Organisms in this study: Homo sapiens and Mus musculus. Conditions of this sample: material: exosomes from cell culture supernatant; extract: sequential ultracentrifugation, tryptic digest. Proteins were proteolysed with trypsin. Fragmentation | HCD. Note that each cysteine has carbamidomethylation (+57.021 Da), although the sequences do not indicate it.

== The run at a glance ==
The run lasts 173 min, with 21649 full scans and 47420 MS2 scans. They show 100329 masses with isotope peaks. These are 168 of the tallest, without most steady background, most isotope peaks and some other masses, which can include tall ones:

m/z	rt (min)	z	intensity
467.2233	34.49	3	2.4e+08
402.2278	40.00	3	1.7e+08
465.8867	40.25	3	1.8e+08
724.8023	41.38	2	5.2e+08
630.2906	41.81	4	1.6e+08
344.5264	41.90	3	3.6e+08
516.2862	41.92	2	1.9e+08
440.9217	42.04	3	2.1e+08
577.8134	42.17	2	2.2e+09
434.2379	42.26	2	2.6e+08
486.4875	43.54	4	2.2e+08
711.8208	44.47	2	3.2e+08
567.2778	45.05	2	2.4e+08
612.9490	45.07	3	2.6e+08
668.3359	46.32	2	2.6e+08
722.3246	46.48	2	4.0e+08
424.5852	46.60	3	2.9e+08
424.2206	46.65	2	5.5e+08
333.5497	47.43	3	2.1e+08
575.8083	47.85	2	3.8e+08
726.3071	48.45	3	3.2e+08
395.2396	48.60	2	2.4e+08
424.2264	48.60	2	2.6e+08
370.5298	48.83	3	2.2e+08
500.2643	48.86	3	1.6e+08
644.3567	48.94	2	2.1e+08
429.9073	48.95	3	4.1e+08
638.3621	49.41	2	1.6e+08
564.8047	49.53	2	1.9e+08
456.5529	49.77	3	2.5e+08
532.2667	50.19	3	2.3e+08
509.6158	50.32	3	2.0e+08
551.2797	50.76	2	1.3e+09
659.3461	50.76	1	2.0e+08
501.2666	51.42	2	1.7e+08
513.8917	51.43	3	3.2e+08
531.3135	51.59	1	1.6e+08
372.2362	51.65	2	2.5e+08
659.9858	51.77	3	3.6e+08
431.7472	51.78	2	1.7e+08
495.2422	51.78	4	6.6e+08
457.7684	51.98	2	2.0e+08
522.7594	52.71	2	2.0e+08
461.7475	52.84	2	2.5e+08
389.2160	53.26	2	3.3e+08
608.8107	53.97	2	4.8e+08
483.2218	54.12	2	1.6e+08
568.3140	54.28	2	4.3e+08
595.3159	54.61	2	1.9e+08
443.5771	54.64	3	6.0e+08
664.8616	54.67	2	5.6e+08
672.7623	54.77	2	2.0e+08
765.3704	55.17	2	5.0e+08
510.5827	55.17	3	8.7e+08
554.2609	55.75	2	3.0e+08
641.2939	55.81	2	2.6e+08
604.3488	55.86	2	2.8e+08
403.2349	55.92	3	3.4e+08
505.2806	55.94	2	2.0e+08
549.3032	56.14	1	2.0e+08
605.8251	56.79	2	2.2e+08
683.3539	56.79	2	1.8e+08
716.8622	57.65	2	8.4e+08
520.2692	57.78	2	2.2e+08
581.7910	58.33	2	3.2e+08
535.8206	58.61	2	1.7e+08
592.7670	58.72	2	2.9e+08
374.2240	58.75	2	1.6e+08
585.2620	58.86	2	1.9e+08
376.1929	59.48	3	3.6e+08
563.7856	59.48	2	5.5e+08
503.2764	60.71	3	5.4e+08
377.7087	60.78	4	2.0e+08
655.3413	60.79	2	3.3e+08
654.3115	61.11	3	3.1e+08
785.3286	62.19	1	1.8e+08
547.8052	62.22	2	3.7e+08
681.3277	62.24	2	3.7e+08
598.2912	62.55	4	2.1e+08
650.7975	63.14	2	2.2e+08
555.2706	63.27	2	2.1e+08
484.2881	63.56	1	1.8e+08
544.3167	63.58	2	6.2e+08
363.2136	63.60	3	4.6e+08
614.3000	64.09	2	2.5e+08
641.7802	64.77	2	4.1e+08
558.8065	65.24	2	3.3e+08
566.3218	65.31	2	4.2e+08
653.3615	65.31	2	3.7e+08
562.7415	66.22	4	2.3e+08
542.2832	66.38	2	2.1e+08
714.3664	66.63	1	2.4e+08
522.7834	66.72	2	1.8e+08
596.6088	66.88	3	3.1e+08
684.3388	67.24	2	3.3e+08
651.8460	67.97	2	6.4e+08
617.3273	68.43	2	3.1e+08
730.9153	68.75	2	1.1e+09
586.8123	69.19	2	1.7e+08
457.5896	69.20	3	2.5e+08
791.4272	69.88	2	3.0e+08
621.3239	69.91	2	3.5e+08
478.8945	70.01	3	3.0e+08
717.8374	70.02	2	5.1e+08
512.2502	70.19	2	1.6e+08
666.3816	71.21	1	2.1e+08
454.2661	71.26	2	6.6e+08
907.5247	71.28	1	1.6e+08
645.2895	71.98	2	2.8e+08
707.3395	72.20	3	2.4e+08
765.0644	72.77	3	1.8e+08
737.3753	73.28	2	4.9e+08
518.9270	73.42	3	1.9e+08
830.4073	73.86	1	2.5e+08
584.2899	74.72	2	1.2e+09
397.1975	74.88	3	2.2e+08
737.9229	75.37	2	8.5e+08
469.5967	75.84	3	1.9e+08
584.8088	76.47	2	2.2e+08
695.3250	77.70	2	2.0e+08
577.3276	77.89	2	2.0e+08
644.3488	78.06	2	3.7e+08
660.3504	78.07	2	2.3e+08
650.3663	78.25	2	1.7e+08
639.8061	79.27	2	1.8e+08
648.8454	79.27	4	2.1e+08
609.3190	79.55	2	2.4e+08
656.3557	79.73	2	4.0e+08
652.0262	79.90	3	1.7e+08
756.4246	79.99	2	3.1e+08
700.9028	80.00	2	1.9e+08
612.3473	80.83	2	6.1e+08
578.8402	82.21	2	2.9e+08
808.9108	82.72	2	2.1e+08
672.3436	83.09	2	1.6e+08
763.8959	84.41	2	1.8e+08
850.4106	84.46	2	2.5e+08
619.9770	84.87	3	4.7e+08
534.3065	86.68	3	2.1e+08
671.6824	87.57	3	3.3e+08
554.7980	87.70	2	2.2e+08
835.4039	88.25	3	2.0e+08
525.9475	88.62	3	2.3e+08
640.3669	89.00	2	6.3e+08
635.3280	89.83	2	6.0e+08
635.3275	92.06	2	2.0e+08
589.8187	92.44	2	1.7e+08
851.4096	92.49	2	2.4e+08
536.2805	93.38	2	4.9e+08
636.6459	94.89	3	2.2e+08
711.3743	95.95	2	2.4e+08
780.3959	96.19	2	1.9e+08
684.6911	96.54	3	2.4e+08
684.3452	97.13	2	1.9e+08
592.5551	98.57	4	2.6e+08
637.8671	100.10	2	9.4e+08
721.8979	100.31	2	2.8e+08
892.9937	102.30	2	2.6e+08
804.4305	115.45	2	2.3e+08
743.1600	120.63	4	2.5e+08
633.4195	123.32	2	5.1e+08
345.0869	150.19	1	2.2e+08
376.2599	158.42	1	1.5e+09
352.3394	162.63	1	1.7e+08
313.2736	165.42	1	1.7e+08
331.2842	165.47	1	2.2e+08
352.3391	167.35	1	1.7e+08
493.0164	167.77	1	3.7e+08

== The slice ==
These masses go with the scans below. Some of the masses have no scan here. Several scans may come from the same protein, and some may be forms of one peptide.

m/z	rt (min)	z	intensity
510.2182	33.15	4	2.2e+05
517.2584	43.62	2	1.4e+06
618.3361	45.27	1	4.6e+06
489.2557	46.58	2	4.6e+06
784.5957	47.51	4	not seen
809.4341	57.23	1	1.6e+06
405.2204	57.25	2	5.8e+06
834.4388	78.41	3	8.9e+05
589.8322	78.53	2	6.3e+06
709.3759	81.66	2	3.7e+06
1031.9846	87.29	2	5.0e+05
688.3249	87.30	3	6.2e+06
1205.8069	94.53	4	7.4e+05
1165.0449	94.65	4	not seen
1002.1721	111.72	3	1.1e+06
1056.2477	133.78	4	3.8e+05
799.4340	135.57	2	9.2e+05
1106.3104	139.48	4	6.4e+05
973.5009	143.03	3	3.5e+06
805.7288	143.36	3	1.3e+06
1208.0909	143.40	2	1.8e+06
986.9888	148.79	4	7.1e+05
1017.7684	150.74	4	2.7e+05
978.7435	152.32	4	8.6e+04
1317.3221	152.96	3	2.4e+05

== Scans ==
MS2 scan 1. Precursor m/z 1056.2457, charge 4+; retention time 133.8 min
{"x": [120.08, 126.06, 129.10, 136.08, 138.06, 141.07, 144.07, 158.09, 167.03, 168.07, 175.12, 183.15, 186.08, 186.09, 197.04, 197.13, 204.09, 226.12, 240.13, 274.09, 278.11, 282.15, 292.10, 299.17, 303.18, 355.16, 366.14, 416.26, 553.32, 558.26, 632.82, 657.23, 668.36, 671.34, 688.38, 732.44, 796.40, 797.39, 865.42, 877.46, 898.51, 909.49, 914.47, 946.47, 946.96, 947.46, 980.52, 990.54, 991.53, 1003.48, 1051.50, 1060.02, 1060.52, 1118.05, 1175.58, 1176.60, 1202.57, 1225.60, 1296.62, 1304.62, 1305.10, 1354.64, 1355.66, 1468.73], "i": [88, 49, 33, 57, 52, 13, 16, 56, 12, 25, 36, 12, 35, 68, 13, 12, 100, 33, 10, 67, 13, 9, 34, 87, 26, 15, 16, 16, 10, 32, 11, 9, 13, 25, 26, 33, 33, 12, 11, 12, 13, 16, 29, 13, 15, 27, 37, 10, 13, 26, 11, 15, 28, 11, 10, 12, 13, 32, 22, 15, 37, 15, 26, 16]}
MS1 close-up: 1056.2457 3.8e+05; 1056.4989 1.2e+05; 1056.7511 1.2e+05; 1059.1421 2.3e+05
Proposed sequence: none found

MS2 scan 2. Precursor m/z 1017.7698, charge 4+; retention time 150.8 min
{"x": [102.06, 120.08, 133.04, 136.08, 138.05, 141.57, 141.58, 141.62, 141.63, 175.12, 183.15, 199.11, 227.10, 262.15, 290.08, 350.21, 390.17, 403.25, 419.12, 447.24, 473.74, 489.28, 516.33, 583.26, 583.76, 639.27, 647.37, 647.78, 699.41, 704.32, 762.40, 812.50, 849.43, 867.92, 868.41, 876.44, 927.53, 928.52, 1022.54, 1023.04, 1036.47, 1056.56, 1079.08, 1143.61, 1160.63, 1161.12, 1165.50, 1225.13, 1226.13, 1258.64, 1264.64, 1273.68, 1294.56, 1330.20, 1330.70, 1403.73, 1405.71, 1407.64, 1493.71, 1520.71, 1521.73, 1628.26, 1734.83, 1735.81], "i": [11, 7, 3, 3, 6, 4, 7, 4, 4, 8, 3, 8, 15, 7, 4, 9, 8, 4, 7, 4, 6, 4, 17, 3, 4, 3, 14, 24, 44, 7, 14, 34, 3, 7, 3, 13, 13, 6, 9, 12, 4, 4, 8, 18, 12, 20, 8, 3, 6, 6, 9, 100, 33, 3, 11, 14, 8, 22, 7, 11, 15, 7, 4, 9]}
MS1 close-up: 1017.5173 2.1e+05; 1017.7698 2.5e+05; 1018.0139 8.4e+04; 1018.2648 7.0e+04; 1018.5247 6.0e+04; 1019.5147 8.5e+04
Proposed sequence: RVFIMDNCEELIPEYLNFIRGVVDSEDLPLNISR as its M+2 isotope
Certainty: very high, 99%
Could also be: none found
Interpreted peaks: 102.06 E immonium, 120.08 b2-NH3++, 133.04 C(cam) immonium, 136.08 Y immonium, 175.12 y1, 199.11 internal-PE-CO, 227.10 internal-PE, 262.15 y2, 290.08 internal-CE, 350.21 y6++, 390.17 internal-PEY, 403.25 b3, 419.12 internal-CEE, 489.28 y4, 516.33 b4, 583.26 b9++, 583.76 b9++ iso1, 639.27 b10-NH3++, 647.37 b5, 647.78 b10++, 699.41 y6, 704.32 b11++, 762.40 b6, 812.50 y7, 849.43 y22+++, 876.44 b7, 927.53 y8, 1022.54 y18++, 1023.04 y18++ iso1, 1036.47 b8, 1056.56 y9, 1079.08 y19++, 1143.61 y10, 1160.63 y20++, 1165.50 b9, 1225.13 y21++, 1258.64 y11, 1264.64 y22-H2O++, 1273.68 y22++, 1294.56 b10, 1330.20 y23++, 1330.70 y23++ iso1, 1407.64 b11, 1520.71 b12, 1521.73 b12 iso1

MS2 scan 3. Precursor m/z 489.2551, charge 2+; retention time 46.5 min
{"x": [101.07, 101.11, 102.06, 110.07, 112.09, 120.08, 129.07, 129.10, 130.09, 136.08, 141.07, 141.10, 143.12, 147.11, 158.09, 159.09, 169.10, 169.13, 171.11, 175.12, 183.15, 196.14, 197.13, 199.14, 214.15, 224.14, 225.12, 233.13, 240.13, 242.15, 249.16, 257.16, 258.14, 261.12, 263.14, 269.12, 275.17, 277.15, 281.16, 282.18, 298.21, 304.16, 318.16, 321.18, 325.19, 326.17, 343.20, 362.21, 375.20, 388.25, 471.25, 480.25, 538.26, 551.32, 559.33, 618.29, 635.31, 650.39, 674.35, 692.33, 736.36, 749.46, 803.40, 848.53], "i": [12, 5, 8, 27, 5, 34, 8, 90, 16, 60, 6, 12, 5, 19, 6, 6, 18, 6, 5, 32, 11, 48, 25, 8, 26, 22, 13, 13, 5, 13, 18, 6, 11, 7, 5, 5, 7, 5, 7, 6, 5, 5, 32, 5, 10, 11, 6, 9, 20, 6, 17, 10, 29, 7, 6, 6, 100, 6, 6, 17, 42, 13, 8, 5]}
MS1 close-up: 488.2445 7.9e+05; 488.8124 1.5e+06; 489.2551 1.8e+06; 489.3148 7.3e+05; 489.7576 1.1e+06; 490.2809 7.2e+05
Proposed sequence: TLQPYAER
Certainty: very high, 99%
Could also be: none found
Interpreted peaks: 101.07 Q immonium, 102.06 E immonium, 112.09 R-NH3 immonium, 136.08 Y immonium, 158.09 y1-NH3, 175.12 y1, 197.13 b2-H2O, 261.12 y4-NH3++, 304.16 y2, 318.16 y5++, 325.19 b3-H2O, 326.17 b3-NH3, 343.20 b3, 375.20 y3, 480.25 p-H2O++, 538.26 y4, 618.29 y5-NH3, 635.31 y5, 674.35 b6

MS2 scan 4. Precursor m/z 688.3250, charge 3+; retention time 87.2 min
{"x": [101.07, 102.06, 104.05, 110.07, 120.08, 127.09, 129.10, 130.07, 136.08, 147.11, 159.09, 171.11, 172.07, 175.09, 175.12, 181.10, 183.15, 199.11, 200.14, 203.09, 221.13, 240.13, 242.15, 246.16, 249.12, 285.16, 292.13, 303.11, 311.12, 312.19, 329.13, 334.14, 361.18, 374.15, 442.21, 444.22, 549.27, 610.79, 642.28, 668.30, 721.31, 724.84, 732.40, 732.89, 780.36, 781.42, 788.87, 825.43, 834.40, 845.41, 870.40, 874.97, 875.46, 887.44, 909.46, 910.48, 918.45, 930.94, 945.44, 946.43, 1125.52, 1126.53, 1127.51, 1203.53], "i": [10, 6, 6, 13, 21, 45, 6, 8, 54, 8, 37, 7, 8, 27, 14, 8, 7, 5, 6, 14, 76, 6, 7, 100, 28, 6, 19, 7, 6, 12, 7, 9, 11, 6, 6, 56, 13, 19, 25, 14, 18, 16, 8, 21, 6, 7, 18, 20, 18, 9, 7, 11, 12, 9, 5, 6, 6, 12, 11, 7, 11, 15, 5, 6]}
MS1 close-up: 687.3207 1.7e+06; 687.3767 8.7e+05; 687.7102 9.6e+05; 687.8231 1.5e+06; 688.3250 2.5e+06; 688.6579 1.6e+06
Proposed sequence: AMGNLQIDFADPSRADDAR
Certainty: very high, 99%
Could also be: none found
Interpreted peaks: 101.07 Q immonium, 104.05 M immonium, 120.08 F immonium, 175.09 a2, 175.12 y1, 181.10 y3++, 203.09 b2, 246.16 y2, 285.16 internal-GNL, 303.11 internal-MGN, 334.14 internal-DFA, 361.18 y3, 374.15 b4, 444.22 y8++, 610.79 y11++, 642.28 internal-PSRADD, 668.30 y12++, 724.84 y13++, 780.36 y14-NH3++, 788.87 y14++, 845.41 y15++, 870.40 y8-NH3, 887.44 y8, 930.94 y17++

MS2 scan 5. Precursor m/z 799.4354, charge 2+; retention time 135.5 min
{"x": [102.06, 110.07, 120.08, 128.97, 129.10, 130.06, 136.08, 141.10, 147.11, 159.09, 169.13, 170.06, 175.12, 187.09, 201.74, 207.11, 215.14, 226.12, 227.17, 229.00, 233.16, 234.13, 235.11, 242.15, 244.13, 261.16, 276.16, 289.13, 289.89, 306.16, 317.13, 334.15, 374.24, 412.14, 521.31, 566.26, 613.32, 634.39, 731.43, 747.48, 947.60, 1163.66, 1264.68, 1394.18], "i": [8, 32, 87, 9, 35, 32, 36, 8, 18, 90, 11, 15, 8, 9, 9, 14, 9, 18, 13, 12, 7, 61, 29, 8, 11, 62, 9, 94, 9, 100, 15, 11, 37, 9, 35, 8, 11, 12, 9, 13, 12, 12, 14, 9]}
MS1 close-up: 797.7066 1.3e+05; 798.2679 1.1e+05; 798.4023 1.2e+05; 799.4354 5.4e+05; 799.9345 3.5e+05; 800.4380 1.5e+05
Proposed sequence: WFTDTSIILFLNK
Certainty: very high, 99%
Could also be: none found
Interpreted peaks: 120.08 F immonium, 129.10 y1-H2O, 147.11 y1, 159.09 W immonium, 227.17 internal-II, 244.13 y2-NH3, 261.16 y2, 306.16 a2, 334.15 b2, 374.24 y3, 521.31 y4, 634.39 y5, 747.48 y6, 947.60 y8, 1163.66 y10

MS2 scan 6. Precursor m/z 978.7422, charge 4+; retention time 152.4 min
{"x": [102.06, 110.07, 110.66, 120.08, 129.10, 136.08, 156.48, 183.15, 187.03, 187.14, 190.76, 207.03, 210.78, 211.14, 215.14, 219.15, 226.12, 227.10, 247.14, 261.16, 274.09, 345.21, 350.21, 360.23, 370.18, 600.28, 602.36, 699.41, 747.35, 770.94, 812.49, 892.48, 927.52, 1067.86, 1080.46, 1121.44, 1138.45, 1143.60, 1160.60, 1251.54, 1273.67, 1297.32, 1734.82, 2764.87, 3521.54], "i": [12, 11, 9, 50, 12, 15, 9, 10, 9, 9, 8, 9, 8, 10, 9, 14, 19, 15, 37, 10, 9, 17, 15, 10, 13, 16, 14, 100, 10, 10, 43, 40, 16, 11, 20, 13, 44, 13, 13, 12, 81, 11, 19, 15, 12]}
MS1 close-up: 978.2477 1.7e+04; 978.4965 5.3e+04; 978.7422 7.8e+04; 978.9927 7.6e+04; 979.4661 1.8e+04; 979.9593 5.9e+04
Proposed sequence: VFIMDNCEELIPEYLNFIRGVVDSEDLPLNISR as its M+2 isotope
Certainty: high, 90%
Could also be: none found
Interpreted peaks: 102.06 E immonium, 120.08 F immonium, 136.08 Y immonium, 183.15 internal-IP-CO, 211.14 internal-IP, 219.15 a2, 227.10 internal-PE, 247.14 b2, 261.16 internal-FI, 350.21 y6++, 360.23 b3, 602.36 y5, 699.41 y6, 812.49 y7, 927.52 y8, 1121.44 b9-NH3, 1138.45 b9, 1143.60 y10, 1251.54 b10, 1273.67 y22++

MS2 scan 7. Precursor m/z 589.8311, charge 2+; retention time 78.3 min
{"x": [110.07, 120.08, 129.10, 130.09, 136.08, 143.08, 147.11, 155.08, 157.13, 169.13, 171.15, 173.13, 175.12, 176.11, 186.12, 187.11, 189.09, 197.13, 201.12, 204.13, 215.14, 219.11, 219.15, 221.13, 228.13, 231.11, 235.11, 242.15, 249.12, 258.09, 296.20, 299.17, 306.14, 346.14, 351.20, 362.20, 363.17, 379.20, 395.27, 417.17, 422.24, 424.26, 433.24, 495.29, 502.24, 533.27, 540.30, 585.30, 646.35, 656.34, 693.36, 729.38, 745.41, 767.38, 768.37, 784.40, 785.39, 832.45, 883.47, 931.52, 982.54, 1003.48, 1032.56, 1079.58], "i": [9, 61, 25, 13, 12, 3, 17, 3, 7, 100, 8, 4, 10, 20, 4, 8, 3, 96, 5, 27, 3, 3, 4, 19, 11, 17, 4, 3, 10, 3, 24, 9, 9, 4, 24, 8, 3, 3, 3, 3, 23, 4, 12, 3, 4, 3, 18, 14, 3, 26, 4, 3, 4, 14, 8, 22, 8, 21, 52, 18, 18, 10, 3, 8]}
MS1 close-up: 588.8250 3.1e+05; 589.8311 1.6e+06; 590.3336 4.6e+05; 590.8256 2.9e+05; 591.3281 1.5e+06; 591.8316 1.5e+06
Proposed sequence: VPVVQAYAFGK
Certainty: very high, 99%
Could also be: none found
Interpreted peaks: 120.08 F immonium, 129.10 y1-H2O, 130.09 y1-NH3, 136.08 Y immonium, 147.11 y1, 169.13 a2, 186.12 y2-H2O, 187.11 y2-NH3, 197.13 b2, 204.13 y2, 219.11 internal-AF, 228.13 internal-VQ, 235.11 internal-AY, 296.20 b3, 299.17 internal-VQA, 306.14 internal-AYA, 351.20 y3, 363.17 internal-QAY, 395.27 b4, 422.24 y4, 424.26 internal-PVVQ, 495.29 internal-PVVQA, 540.30 y10++, 585.30 y5, 656.34 y6, 767.38 y7-NH3, 784.40 y7, 883.47 y8, 982.54 y9, 1032.56 b10, 1079.58 y10

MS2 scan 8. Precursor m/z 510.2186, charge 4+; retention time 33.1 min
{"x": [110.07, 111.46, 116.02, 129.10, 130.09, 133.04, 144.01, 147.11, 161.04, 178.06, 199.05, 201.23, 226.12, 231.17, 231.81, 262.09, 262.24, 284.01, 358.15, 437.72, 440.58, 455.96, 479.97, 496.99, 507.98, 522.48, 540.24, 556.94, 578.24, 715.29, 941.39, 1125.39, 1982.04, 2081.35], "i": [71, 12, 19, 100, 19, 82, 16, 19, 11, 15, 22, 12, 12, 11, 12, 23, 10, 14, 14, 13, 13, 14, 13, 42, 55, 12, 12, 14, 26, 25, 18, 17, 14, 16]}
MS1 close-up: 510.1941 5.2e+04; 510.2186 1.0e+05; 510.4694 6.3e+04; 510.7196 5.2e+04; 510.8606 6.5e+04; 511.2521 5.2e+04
Proposed sequence: CEPARCPPQPEHCEGGR as its M+1 isotope
Certainty: low, 60%
Could also be: none found
Interpreted peaks: 110.07 H immonium, 133.04 a1, 262.09 a2, 358.15 y6++, 578.24 y5, 715.29 y6, 941.39 y8

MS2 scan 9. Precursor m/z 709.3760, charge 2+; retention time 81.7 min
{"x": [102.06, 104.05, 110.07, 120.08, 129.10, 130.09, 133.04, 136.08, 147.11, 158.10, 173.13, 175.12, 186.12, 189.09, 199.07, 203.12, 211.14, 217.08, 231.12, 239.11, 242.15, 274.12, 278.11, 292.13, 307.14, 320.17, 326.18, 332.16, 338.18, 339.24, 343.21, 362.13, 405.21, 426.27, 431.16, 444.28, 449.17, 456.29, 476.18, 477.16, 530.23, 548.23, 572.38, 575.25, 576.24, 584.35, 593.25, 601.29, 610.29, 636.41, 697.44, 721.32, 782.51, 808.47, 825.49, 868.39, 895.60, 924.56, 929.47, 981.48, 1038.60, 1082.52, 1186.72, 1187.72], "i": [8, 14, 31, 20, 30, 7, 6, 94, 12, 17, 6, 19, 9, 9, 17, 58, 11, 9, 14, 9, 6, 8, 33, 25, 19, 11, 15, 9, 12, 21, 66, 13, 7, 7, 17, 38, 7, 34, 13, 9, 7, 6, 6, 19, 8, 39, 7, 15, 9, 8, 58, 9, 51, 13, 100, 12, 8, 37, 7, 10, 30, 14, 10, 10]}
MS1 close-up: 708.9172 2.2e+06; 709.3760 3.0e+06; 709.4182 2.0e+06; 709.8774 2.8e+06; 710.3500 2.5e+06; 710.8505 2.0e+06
Proposed sequence: ESYNVQLQLPAR
Certainty: very high, 99%
Could also be: none found
Interpreted peaks: 102.06 a1, 136.08 Y immonium, 175.12 y1, 189.09 a2, 199.07 b2-H2O, 211.14 internal-LP, 217.08 b2, 242.15 internal-QL, 278.11 internal-YN, 326.18 y3-NH3, 343.21 y3, 362.13 b3-H2O, 456.29 y4, 476.18 b4-H2O, 477.16 b4-NH3, 575.25 b5-H2O, 584.35 y5, 593.25 b5, 697.44 y6, 721.32 b6, 808.47 y7-NH3, 825.49 y7, 924.56 y8, 1038.60 y9
Probable co-eluting peptide: MVSGFIPLKPTVK/2 at m/z 708.92, with 147.11 y1, 231.12 b2, 444.28 y4, 572.38 y5, 782.51 y7, 895.60 y8, 1186.72 y11

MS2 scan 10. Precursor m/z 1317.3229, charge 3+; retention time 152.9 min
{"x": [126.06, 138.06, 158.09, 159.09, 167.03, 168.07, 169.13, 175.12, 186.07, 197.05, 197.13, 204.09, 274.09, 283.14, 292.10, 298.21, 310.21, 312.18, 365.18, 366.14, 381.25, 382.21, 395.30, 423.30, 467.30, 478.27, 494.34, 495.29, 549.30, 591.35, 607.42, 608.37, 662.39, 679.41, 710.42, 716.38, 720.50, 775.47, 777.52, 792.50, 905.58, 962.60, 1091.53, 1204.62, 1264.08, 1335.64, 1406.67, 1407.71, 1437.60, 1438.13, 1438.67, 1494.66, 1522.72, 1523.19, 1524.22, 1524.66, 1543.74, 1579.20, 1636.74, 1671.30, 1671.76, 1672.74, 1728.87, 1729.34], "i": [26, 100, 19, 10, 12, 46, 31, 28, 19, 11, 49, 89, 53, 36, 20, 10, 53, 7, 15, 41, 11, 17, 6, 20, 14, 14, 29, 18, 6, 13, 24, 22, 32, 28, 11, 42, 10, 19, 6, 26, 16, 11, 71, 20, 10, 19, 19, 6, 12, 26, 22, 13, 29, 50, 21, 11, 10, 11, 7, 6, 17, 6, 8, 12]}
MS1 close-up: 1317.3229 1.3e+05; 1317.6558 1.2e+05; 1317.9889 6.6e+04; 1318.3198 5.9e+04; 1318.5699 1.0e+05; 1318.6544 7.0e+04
Proposed sequence: NAPVLLALLGIWYIN[Deamidated]CFGCETHAMLPYDQYLHR
Certainty: high, 85%
Could also be: none found
Interpreted peaks: 158.09 a2, 159.09 W immonium, 169.13 internal-PV-CO, 175.12 y1, 197.13 internal-PV, 283.14 b3, 298.21 internal-LLA, 310.21 internal-PVL, 312.18 y2, 365.18 b4-NH3, 381.25 internal-APVL, 382.21 b4, 423.30 internal-PVLL, 467.30 a5, 478.27 b5-NH3, 494.34 internal-PVLLA, 495.29 b5, 591.35 b6-NH3, 607.42 internal-PVLLAL, 608.37 b6, 662.39 b7-NH3, 679.41 b7, 716.38 y5, 775.47 b8-NH3, 792.50 b8, 905.58 b9, 962.60 b10, 1091.53 y8, 1204.62 y9, 1335.64 y10, 1406.67 y11, 1438.13 y22++, 1494.66 y23++, 1523.19 y24++, 1543.74 y12, 1671.76 y27++

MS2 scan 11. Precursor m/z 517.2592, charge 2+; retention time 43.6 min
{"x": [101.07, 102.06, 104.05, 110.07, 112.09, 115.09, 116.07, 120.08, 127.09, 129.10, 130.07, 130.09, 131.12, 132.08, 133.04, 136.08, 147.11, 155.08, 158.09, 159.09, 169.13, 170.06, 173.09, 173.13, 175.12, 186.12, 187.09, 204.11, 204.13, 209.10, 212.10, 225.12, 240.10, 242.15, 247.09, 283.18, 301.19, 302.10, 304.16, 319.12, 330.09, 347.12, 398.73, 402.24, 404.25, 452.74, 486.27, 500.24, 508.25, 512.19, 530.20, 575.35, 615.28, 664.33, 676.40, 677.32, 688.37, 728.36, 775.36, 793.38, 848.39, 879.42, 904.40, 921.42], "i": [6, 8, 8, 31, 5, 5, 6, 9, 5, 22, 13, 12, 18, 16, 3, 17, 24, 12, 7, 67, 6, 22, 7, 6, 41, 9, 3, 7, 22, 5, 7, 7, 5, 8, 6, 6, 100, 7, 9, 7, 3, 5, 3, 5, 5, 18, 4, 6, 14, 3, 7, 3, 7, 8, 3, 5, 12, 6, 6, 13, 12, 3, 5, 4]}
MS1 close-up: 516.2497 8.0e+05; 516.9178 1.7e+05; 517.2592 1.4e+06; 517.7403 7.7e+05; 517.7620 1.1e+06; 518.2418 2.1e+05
Proposed sequence: EAREELMR
Certainty: moderate, 80%
Could also be: none found
Interpreted peaks: 102.06 a1, 104.05 M immonium, 112.09 R-NH3 immonium, 158.09 y1-NH3, 173.09 a2, 175.12 y1, 452.74 y7++, 508.25 p-H2O++, 615.28 b5, 677.32 y5, 728.36 b6

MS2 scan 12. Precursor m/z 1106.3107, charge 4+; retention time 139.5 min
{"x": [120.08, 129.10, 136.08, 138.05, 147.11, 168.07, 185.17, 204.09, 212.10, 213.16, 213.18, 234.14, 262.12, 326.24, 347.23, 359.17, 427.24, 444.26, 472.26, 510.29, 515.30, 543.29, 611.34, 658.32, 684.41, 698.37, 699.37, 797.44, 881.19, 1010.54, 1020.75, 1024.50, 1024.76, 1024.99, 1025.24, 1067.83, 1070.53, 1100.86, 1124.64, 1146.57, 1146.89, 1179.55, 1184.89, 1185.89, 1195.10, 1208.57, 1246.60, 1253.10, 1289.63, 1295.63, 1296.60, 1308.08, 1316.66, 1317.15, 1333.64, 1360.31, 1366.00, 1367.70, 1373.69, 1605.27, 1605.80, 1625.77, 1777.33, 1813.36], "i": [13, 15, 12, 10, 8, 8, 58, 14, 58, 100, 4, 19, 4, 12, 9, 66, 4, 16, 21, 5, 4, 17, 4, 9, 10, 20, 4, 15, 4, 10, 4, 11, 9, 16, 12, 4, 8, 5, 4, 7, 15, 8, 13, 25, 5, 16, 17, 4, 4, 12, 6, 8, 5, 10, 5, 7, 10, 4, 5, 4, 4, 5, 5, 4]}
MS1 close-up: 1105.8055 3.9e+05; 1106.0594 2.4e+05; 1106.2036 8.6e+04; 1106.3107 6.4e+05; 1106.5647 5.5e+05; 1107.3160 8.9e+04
Proposed sequence: VILPNFLANGGDGFQMIKDELLRHDSGDQ[Deamidated]DINVVSTYISK as its M+2 isotope
Certainty: very low, 35%
Could also be: VILPNFLAN[Deamidated]GGDGFQMIKDELLRHDSGDQDINVVSTYISK as its M+2 isotope (very low, 30%); VILPNFLANGGDGFQMIKDELLRHDSGDQDIN[Deamidated]VVSTYISK as its M+2 isotope (very low, 20%)
Interpreted peaks, assuming the first: 120.08 F immonium, 129.10 y1-H2O, 136.08 Y immonium, 147.11 y1, 185.17 a2, 212.10 internal-PN, 213.16 b2, 234.14 y2, 262.12 internal-NF, 326.24 b3, 347.23 y3, 359.17 internal-PNF, 472.26 internal-LPNF, 510.29 y4, 543.29 internal-PNFLA, 611.34 y5, 684.41 b6, 698.37 y6, 797.44 y7, 1010.54 y9, 1024.50 y37++++, 1024.76 y37++++ iso1, 1070.53 y28+++, 1146.89 y31+++, 1184.89 y32+++, 1208.57 y33+++, 1253.10 y22++, 1317.15 y23++, 1367.70 y12, 1373.69 y24++, 1605.27 y28++

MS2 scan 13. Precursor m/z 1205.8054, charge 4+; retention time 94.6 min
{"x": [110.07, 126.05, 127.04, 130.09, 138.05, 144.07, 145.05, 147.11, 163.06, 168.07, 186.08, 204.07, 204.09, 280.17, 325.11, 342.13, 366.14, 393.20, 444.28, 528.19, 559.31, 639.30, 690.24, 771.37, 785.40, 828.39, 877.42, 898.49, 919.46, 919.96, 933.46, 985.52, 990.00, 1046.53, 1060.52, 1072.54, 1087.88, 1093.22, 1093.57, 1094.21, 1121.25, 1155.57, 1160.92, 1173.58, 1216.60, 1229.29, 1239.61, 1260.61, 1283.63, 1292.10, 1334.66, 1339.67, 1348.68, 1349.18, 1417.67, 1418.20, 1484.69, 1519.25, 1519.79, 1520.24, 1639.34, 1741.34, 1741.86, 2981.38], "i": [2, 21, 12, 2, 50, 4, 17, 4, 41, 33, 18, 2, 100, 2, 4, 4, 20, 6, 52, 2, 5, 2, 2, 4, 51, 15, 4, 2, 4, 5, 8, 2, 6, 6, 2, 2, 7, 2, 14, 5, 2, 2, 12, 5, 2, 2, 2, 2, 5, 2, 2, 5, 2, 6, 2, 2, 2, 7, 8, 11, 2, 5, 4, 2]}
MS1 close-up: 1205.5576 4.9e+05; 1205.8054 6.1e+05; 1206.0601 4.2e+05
Proposed sequence: IEFDERGNVISSHGNPILLN[Glycan:HexNAc2Hex7]SSIPEDPSIK as its M+2 isotope
Certainty: high, 90%
Could also be: none found
Interpreted peaks: 110.07 H immonium, 130.09 y1-NH3, 138.05 oxonium HexNAc fragment, 144.07 oxonium HexNAc fragment, 147.11 y1, 168.07 oxonium HexNAc-2H2O, 186.08 oxonium HexNAc-H2O, 204.09 oxonium HexNAc, 342.13 internal-PED, 366.14 oxonium HexHexNAc, 393.20 y7++, 444.28 y4, 528.19 oxonium Hex2HexNAc, 559.31 y5, 639.30 internal-PEDPSI, 771.37 b14++, 785.40 y7, 828.39 b15++, 898.49 y8, 933.46 b17++, 985.52 y9, 990.00 b18++, 1046.53 b19++, 1060.52 b9, 1072.54 y10, 1093.22 Y0+++, 1155.57 b10-H2O, 1160.92 Y1+++, 1173.58 b10, 1260.61 b11, 1484.69 b13, 1639.34 Y0++

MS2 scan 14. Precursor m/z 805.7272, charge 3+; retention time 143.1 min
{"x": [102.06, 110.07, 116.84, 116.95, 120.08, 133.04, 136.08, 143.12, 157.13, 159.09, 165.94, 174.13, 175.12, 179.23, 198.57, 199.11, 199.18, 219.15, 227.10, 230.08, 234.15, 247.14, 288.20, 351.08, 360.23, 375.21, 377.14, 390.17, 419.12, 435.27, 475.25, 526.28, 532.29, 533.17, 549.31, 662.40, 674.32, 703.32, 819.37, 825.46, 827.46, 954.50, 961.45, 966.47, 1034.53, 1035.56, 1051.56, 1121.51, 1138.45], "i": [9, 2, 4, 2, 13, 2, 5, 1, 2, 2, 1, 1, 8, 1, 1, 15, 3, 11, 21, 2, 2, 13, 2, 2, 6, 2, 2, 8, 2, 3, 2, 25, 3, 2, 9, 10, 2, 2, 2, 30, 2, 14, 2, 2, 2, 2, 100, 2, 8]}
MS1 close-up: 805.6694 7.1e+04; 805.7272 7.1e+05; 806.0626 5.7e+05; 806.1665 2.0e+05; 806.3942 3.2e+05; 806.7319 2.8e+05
Proposed sequence: VFIMDNCEELIPEYLNFIR
Certainty: very high, 99%
Could also be: none found
Interpreted peaks: 102.06 E immonium, 120.08 F immonium, 133.04 C(cam) immonium, 136.08 Y immonium, 175.12 y1, 199.11 internal-PE-CO, 219.15 a2, 227.10 internal-PE, 230.08 internal-DN, 247.14 b2, 288.20 y2, 360.23 b3, 375.21 internal-LNF, 390.17 internal-PEY, 419.12 internal-CEE, 435.27 y3, 526.28 y8++, 532.29 y4-NH3, 549.31 y4, 662.40 y5, 703.32 b6-NH3, 825.46 y6, 954.50 y7, 1034.53 y8-NH3, 1051.56 y8, 1138.45 b9

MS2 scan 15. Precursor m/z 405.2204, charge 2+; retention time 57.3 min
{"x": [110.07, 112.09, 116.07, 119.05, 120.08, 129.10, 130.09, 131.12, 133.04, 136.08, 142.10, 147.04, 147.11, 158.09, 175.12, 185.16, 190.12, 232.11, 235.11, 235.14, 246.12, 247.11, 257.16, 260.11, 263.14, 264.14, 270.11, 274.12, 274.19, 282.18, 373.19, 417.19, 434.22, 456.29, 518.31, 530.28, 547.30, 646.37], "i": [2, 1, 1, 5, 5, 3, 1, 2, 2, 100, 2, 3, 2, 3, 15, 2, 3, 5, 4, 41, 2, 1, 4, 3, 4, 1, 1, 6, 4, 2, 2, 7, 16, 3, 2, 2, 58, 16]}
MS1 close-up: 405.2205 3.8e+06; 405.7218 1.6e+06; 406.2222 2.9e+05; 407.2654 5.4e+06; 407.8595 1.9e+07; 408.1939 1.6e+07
Proposed sequence: YVRAGFP
Certainty: high, 85%
Could also be: none found
Interpreted peaks: 112.09 R-NH3 immonium, 116.07 y1, 120.08 F immonium, 136.08 Y immonium, 235.14 a2, 263.14 b2, 373.19 y4-H2O, 530.28 b5-NH3, 547.30 b5, 646.37 y6

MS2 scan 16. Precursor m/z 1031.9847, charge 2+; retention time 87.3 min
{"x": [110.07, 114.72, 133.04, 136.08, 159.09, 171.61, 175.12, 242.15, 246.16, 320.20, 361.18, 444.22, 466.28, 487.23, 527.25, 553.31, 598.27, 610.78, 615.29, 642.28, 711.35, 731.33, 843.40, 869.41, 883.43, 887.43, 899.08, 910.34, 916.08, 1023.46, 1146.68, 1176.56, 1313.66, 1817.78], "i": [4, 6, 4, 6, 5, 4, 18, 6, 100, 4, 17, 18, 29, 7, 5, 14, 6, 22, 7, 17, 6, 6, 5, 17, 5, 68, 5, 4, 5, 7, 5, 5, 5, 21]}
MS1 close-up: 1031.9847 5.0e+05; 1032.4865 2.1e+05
The same neutral mass as scan 4, at another charge and at about the same time. The peaks in common include that scan's y1, y2, y3, y8 and y11++.
Proposed sequence: AMGNLQIDFADPSRADDAR
Certainty: high, 90%
Could also be: none found
Interpreted peaks: 175.12 y1, 242.15 internal-LQ, 246.16 y2, 361.18 y3, 487.23 b5, 527.25 internal-PSRAD, 598.27 b6-NH3, 610.78 y11++, 615.29 b6, 642.28 internal-PSRADD, 711.35 b7-NH3, 843.40 b8, 887.43 y8, 1023.46 p-NH3++

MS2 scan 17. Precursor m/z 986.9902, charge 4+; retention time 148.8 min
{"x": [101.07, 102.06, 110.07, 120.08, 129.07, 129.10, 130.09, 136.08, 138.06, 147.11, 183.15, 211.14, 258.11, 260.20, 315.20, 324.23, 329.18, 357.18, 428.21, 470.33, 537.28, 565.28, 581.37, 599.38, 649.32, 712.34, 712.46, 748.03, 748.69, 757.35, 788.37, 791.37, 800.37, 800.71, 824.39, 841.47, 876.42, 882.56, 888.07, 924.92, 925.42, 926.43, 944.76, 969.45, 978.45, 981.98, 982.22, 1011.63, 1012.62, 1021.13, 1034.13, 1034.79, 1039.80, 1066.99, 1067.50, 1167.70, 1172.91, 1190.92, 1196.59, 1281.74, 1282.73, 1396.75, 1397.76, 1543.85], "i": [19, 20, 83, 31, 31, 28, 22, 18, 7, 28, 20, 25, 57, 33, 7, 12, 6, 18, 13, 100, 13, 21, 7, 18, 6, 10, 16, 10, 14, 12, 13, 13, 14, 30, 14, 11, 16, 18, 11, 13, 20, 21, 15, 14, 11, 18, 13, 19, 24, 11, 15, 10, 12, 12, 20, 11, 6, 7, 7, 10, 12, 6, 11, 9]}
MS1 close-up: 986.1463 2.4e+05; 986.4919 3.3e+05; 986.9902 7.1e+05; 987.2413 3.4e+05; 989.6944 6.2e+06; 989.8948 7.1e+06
Proposed sequence: GAEVAHFMNALRYDAMALGNHEFDNGVEGLIEPLLK as its M+3 isotope
Certainty: moderate, 70%
Could also be: GAEVAHFMNALRYDAMALGNHEFDN[Deamidated]GVEGLIEPLLK as its M+2 isotope (very low, 15%); GAEVAHFMNALRYDAMALGN[Deamidated]HEFDNGVEGLIEPLLK as its M+2 isotope (very low, 10%); GAEVAHFMN[Deamidated]ALRYDAMALGNHEFDNGVEGLIEPLLK as its M+2 isotope (very low, 5%)
Interpreted peaks, assuming the first: 101.07 a2, 102.06 E immonium, 110.07 H immonium, 120.08 F immonium, 129.07 b2, 129.10 y1-H2O, 130.09 y1-NH3, 136.08 Y immonium, 147.11 y1, 183.15 internal-PL-CO, 211.14 internal-PL, 258.11 b3, 260.20 y2, 324.23 internal-PLL, 329.18 a4, 357.18 b4, 428.21 b5, 470.33 y4, 537.28 a6, 565.28 b6, 581.37 y5-H2O, 599.38 y5, 649.32 b12++, 712.34 b7, 712.46 y6, 757.35 b21+++, 788.37 b14++, 800.37 b22+++, 800.71 b22+++ iso1, 882.56 y8, 924.92 b17++, 925.42 b17++ iso1, 944.76 b26+++, 981.98 p-NH3++++, 1039.80 b29+++, 1066.99 b20++, 1067.50 b20++ iso1, 1167.70 y11, 1281.74 y12, 1396.75 y13, 1397.76 y13 iso1, 1543.85 y14

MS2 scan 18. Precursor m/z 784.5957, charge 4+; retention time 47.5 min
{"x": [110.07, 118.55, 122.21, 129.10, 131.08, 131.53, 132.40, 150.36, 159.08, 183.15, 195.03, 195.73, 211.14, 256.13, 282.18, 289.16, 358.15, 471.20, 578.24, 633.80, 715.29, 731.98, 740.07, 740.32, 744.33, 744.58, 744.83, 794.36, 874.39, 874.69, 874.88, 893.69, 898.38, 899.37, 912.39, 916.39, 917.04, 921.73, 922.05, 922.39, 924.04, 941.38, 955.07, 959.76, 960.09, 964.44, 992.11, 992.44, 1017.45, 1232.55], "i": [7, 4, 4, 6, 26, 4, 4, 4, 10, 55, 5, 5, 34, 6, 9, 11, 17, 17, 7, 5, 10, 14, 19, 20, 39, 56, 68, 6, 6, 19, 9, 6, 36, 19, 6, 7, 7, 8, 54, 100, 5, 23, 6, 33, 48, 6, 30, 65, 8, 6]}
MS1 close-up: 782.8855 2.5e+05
Proposed sequence: SAPLAAGCPDRCEPARCPPQPEHCEGGR as its M+3 isotope
Certainty: moderate, 80%
Could also be: SAPLAAGCPDRCEPARCPPQ[Deamidated]PEHCEGGR as its M+2 isotope (very low, 10%)
Interpreted peaks, assuming the first: 110.07 H immonium, 131.08 a2, 159.08 b2, 183.15 internal-PL-CO, 211.14 internal-PL, 256.13 b3, 282.18 internal-APL, 289.16 y3, 358.15 y6++, 471.20 y8++, 578.24 y5, 715.29 y6, 874.39 y15++, 874.69 y22+++, 874.88 y15++ iso1, 898.38 y23+++, 922.05 y24+++, 922.39 b10-H2O, 941.38 y8, 959.76 y25+++, 992.11 y26+++, 992.44 y26+++ iso1

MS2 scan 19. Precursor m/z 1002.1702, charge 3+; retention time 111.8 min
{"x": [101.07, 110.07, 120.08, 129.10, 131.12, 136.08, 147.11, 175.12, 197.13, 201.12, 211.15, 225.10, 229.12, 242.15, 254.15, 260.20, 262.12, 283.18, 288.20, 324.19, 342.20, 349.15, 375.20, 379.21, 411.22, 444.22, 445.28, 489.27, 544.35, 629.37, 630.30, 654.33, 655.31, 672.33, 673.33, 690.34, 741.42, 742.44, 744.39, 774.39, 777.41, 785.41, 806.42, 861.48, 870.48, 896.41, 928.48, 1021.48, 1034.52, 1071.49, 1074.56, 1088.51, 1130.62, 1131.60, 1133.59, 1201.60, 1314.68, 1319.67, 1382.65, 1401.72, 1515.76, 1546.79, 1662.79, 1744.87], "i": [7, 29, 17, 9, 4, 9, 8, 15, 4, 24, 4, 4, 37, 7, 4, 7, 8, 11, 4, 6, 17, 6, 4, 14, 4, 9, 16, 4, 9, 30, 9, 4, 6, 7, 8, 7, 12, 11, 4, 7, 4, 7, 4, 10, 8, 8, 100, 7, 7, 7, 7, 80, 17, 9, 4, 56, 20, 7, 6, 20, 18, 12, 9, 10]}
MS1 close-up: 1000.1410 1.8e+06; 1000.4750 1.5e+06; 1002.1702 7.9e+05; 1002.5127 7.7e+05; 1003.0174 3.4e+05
Proposed sequence: IQHSITAQDHQPTPDSCIISMVVGQLK as its M+1 isotope
Certainty: moderate, 80%
Could also be: none found
Interpreted peaks: 101.07 Q immonium, 110.07 H immonium, 129.10 y1-H2O, 147.11 y1, 242.15 b2, 260.20 y2, 379.21 b3, 445.28 y4, 544.35 y5, 630.30 b11++, 861.48 y8, 928.48 y17-NH3++, 1546.79 y14, 1744.87 y16

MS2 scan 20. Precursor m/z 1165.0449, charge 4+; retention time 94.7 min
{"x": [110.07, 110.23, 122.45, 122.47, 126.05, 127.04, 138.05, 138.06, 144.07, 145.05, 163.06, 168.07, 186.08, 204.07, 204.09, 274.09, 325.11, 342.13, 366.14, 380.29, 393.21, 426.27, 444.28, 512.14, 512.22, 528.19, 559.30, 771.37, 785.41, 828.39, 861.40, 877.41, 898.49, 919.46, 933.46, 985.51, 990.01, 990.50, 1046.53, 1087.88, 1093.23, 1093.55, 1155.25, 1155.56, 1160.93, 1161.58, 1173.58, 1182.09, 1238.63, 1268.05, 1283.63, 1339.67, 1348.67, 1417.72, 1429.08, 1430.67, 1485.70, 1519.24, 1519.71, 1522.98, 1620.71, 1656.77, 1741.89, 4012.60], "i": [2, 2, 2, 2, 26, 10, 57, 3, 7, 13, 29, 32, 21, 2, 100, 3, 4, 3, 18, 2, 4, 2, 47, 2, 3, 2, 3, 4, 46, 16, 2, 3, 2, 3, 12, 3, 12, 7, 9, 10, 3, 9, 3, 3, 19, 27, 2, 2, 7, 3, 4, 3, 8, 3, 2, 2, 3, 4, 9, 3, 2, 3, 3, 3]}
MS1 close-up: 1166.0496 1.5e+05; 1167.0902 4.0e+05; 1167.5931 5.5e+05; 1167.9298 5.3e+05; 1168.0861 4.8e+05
Proposed sequence: IEFDERGNVISSHGNPILLN[Glycan:HexNAc2Hex6]SSIPEDPSIK as its M+1 isotope
Certainty: high, 90%
Could also be: none found
Interpreted peaks: 110.07 H immonium, 138.05 oxonium HexNAc fragment, 144.07 oxonium HexNAc fragment, 168.07 oxonium HexNAc-2H2O, 186.08 oxonium HexNAc-H2O, 204.09 oxonium HexNAc, 342.13 internal-PED, 366.14 oxonium HexHexNAc, 393.21 y7++, 426.27 y4-H2O, 444.28 y4, 528.19 oxonium Hex2HexNAc, 559.30 y5, 771.37 b14++, 785.41 y7, 828.39 b15++, 898.49 y8, 933.46 b17++, 985.51 y9, 990.01 b18++, 1046.53 b19++, 1093.23 Y0+++, 1155.56 b10-H2O, 1160.93 Y1+++, 1173.58 b10, 1182.09 b22-NH3++, 1238.63 b23-NH3++, 1417.72 b26++

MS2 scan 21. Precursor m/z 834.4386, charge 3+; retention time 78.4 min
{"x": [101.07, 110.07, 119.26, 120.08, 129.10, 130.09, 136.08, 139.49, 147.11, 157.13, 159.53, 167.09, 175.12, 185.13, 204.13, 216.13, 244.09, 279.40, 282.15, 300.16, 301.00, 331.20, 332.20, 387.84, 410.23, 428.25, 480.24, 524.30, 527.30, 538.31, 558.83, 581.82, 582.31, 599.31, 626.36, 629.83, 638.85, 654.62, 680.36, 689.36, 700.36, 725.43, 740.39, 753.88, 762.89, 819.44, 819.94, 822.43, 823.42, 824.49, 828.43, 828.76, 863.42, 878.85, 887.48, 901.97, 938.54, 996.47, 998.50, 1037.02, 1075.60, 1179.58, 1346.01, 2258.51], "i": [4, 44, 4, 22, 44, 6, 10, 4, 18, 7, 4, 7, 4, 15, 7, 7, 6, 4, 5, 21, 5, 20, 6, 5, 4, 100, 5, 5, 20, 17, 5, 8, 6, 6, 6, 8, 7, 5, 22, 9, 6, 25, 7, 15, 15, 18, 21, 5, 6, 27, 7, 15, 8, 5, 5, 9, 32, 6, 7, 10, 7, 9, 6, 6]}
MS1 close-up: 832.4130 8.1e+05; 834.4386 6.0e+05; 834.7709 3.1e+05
Proposed sequence: VRGVDVVVGGHSNTFLYTGNPPSK as its M+1 isotope
Certainty: very high, 99%
Could also be: none found
Interpreted peaks: 110.07 H immonium, 120.08 F immonium, 129.10 y1-H2O, 130.09 y1-NH3, 136.08 Y immonium, 147.11 y1, 216.13 y2-H2O, 282.15 internal-PPS, 300.16 y6++, 331.20 y3, 410.23 y4-H2O, 428.25 y4, 480.24 y9-NH3++, 527.30 b5, 538.31 b11++, 581.82 b12++, 599.31 y6, 626.36 b6, 629.83 b13-H2O++, 638.85 b13++, 680.36 b14-H2O++, 689.36 b14++, 700.36 y7, 725.43 b7, 753.88 b15-H2O++, 762.89 b15++, 819.44 b16++, 819.94 b16++ iso1, 824.49 b8, 828.43 p-NH3+++, 863.42 y8, 938.54 b10, 1037.02 b20++, 1075.60 b11

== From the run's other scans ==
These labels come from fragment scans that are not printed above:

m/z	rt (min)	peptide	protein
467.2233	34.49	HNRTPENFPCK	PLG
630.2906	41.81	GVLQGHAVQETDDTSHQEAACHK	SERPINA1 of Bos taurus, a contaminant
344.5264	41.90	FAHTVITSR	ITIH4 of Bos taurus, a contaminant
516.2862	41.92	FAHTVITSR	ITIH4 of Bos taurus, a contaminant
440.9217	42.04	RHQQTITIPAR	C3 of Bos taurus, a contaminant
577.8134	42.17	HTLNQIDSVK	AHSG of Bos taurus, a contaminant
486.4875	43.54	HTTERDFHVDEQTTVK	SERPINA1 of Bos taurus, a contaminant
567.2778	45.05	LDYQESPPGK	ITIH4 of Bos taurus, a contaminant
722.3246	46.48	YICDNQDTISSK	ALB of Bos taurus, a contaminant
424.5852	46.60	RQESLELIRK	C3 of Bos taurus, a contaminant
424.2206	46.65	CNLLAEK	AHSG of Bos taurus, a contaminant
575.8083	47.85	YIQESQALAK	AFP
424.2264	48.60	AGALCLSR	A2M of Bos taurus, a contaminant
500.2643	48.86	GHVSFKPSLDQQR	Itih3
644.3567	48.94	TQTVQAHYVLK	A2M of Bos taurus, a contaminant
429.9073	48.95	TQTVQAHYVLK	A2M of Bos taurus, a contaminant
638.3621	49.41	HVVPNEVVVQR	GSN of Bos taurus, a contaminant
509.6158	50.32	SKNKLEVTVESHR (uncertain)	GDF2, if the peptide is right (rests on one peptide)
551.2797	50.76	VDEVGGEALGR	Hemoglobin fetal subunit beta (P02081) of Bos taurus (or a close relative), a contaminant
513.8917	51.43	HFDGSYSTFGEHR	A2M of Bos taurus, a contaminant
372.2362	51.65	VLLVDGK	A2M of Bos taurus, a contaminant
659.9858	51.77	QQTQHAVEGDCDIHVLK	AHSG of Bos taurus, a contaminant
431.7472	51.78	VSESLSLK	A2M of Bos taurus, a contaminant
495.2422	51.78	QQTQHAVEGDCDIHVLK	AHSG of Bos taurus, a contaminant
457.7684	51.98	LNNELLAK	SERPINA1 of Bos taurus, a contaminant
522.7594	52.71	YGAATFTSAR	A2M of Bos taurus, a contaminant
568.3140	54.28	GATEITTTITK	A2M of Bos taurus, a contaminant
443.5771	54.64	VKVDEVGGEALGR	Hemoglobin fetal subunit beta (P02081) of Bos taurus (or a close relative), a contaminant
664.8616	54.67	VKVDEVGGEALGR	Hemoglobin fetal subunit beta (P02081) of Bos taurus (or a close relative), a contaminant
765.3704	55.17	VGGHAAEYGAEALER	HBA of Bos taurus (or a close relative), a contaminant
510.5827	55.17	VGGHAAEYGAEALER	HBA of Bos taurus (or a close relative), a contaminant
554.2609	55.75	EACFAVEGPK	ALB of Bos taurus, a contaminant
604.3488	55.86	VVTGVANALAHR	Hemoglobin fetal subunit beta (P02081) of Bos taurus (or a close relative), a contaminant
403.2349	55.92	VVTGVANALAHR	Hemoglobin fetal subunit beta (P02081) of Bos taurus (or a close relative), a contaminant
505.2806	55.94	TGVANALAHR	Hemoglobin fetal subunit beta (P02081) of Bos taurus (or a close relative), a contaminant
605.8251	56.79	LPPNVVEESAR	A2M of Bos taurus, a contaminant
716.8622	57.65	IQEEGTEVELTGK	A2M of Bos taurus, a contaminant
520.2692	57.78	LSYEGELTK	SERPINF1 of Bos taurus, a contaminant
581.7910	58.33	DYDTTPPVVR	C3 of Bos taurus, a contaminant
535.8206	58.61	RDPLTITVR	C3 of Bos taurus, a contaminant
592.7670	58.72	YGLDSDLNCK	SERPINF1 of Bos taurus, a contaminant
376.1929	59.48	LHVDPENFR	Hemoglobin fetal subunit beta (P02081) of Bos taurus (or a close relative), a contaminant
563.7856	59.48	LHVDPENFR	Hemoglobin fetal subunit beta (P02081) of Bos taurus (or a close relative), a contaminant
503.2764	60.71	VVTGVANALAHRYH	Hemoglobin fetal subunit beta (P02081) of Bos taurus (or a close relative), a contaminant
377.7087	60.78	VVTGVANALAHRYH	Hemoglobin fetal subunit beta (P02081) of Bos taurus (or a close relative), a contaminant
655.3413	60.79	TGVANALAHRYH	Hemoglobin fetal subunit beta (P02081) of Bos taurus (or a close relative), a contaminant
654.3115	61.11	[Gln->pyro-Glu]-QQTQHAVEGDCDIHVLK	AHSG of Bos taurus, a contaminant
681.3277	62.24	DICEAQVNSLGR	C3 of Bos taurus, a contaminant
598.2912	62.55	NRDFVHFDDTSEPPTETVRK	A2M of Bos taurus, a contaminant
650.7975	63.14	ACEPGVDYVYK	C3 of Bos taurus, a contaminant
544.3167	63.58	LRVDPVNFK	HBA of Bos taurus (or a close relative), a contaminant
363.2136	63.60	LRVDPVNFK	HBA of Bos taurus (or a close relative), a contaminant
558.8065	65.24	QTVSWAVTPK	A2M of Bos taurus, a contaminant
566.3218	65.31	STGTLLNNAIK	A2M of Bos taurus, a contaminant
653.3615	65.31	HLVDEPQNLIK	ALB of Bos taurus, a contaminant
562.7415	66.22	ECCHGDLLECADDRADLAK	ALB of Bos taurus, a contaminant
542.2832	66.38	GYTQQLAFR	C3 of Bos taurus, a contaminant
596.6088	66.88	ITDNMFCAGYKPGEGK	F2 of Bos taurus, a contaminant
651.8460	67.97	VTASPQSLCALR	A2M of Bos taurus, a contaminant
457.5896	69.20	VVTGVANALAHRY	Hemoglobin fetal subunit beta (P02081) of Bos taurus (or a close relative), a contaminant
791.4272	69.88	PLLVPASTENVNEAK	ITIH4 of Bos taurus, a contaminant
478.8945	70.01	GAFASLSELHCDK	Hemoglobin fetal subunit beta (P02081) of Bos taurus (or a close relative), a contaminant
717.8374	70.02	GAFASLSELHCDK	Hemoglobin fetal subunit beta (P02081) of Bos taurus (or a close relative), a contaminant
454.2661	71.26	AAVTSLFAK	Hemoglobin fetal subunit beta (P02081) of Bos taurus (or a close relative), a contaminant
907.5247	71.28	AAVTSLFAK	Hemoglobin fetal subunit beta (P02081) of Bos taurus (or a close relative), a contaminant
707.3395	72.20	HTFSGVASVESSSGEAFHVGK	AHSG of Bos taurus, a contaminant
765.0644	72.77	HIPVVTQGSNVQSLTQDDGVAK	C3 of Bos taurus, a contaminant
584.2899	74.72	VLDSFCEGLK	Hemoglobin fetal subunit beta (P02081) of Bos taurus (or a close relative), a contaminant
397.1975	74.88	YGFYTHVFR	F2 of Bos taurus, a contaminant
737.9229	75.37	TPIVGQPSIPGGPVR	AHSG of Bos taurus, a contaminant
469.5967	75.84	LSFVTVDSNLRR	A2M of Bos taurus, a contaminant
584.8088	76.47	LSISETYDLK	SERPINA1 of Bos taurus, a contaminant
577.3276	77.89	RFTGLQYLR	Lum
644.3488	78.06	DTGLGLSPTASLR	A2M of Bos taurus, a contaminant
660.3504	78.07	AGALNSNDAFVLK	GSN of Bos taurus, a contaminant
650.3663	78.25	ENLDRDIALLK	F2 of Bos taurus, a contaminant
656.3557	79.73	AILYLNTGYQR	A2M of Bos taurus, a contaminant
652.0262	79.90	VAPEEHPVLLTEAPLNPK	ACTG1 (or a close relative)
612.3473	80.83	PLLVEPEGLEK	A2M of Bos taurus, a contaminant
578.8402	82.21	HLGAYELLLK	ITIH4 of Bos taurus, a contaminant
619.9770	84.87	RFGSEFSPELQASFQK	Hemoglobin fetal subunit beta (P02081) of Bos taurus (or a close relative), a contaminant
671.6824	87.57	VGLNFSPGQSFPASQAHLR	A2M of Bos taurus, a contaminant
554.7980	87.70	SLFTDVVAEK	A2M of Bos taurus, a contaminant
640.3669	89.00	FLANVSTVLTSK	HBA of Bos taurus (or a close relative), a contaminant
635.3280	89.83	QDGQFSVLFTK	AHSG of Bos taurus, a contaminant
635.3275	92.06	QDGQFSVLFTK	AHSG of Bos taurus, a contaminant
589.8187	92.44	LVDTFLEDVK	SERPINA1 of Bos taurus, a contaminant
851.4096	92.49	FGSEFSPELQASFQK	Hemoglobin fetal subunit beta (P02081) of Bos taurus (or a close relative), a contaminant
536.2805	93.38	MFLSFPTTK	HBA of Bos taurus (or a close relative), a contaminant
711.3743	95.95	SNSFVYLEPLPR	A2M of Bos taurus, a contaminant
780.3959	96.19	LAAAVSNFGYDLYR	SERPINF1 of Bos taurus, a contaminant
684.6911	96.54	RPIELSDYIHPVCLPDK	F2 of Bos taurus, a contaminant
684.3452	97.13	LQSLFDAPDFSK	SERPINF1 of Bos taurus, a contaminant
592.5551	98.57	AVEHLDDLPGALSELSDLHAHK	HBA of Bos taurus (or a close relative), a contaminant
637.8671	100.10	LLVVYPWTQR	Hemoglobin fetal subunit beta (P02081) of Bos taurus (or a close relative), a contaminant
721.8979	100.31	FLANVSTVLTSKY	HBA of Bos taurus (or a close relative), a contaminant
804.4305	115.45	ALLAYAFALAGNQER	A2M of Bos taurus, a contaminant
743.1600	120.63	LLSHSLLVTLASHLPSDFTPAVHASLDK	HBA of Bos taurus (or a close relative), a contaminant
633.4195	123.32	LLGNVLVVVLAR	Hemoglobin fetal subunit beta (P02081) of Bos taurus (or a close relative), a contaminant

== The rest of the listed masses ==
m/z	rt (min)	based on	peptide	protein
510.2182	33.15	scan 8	CEPARCPPQPEHCEGGR as its M+1 isotope (uncertain)	HTRA1, if the peptide is right
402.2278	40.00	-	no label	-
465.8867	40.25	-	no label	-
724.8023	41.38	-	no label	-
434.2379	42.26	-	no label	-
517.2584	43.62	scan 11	EAREELMR (uncertain)	ARF3 (or a close relative), if the peptide is right
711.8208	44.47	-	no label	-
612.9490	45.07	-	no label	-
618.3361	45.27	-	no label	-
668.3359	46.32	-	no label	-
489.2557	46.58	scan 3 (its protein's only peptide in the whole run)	TLQPYAER	Tmprss6 (rests on one peptide)
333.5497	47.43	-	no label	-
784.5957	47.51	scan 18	SAPLAAGCPDRCEPARCPPQPEHCEGGR as its M+3 isotope (uncertain)	HTRA1
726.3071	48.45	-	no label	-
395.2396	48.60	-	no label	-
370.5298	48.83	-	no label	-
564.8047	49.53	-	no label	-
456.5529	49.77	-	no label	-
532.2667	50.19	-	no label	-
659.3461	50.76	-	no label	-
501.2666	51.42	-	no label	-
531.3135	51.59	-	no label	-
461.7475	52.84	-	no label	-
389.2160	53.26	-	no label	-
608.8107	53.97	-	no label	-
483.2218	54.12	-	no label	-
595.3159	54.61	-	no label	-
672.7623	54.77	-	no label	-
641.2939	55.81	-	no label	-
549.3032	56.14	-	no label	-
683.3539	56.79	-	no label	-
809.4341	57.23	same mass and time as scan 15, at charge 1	YVRAGFP	NID2
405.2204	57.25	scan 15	YVRAGFP	NID2
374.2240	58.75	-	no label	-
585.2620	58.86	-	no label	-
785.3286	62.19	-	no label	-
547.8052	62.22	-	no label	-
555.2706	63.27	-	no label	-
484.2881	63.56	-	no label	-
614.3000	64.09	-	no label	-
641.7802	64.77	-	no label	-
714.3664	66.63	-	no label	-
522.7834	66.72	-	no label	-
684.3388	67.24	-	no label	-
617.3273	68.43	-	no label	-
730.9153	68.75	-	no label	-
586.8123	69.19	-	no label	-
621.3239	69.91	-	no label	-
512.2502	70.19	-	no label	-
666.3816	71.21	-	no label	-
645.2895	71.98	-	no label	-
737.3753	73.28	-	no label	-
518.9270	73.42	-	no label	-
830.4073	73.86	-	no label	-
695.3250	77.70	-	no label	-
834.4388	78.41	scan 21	VRGVDVVVGGHSNTFLYTGNPPSK as its M+1 isotope	NT5E
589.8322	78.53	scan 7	VPVVQAYAFGK	NT5E
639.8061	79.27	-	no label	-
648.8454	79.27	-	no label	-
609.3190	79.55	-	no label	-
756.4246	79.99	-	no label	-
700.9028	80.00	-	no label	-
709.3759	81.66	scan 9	ESYNVQLQLPAR	NID2
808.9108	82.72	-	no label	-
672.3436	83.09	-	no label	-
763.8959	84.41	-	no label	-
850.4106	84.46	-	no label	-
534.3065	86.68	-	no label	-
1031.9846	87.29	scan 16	AMGNLQIDFADPSRADDAR	GNAI2
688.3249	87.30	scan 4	AMGNLQIDFADPSRADDAR	GNAI2
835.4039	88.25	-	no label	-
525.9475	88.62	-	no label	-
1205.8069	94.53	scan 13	IEFDERGNVISSHGNPILLN[Glycan:HexNAc2Hex7]SSIPEDPSIK as its M+2 isotope	NT5E
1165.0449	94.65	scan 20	IEFDERGNVISSHGNPILLN[Glycan:HexNAc2Hex6]SSIPEDPSIK as its M+1 isotope	NT5E
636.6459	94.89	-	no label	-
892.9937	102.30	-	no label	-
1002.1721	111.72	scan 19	IQHSITAQDHQPTPDSCIISMVVGQLK as its M+1 isotope (uncertain)	NUTF2, if the peptide is right
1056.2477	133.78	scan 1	no label	-
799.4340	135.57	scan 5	WFTDTSIILFLNK	GNAI2 (or a close relative)
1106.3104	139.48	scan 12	VILPNFLANGGDGFQMIKDELLRHDSGDQ[Deamidated]DINVVSTYISK as its M+2 isotope (uncertain)	NT5E
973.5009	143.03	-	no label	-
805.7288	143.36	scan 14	VFIMDNCEELIPEYLNFIR	HSP90AA1
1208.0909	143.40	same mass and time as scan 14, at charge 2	VFIMDNCEELIPEYLNFIR	HSP90AA1
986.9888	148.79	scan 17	GAEVAHFMNALRYDAMALGNHEFDNGVEGLIEPLLK as its M+3 isotope (uncertain)	NT5E
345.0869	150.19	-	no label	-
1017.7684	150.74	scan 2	RVFIMDNCEELIPEYLNFIRGVVDSEDLPLNISR as its M+2 isotope	HSP90AA1
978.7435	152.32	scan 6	VFIMDNCEELIPEYLNFIRGVVDSEDLPLNISR as its M+2 isotope	HSP90AA1
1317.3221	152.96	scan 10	NAPVLLALLGIWYIN[Deamidated]CFGCETHAMLPYDQYLHR	GPI
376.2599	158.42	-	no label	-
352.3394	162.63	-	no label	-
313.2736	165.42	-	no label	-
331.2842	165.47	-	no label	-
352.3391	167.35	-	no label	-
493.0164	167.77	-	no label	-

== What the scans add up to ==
- Scans 2, 6 and 14: 3 peptides of Heat shock protein HSP 90-alpha (HSP90AA1, P07900). These scans cover residues 367-400 of its 732 residues.
- Scans 4, 5 and 16: 2 peptides of Guanine nucleotide-binding protein G(i) subunit alpha-2 (GNAI2, P04899). These scans cover residues 87-105 and 259-271 of its 355 residues. 1 of the peptides could also come from a close relative.
- Scans 7, 12, 13, 17, 20 and 21: 5 peptides of 5'-nucleotidase (NT5E, P21589). These scans cover residues 98-133, 233-256, 275-285, 292-321 and 495-534 of its 574 residues.
- Scans 9 and 15: 2 peptides of Nidogen-2 (NID2, Q14112). These scans cover residues 139-145 and 213-224 of its 1375 residues.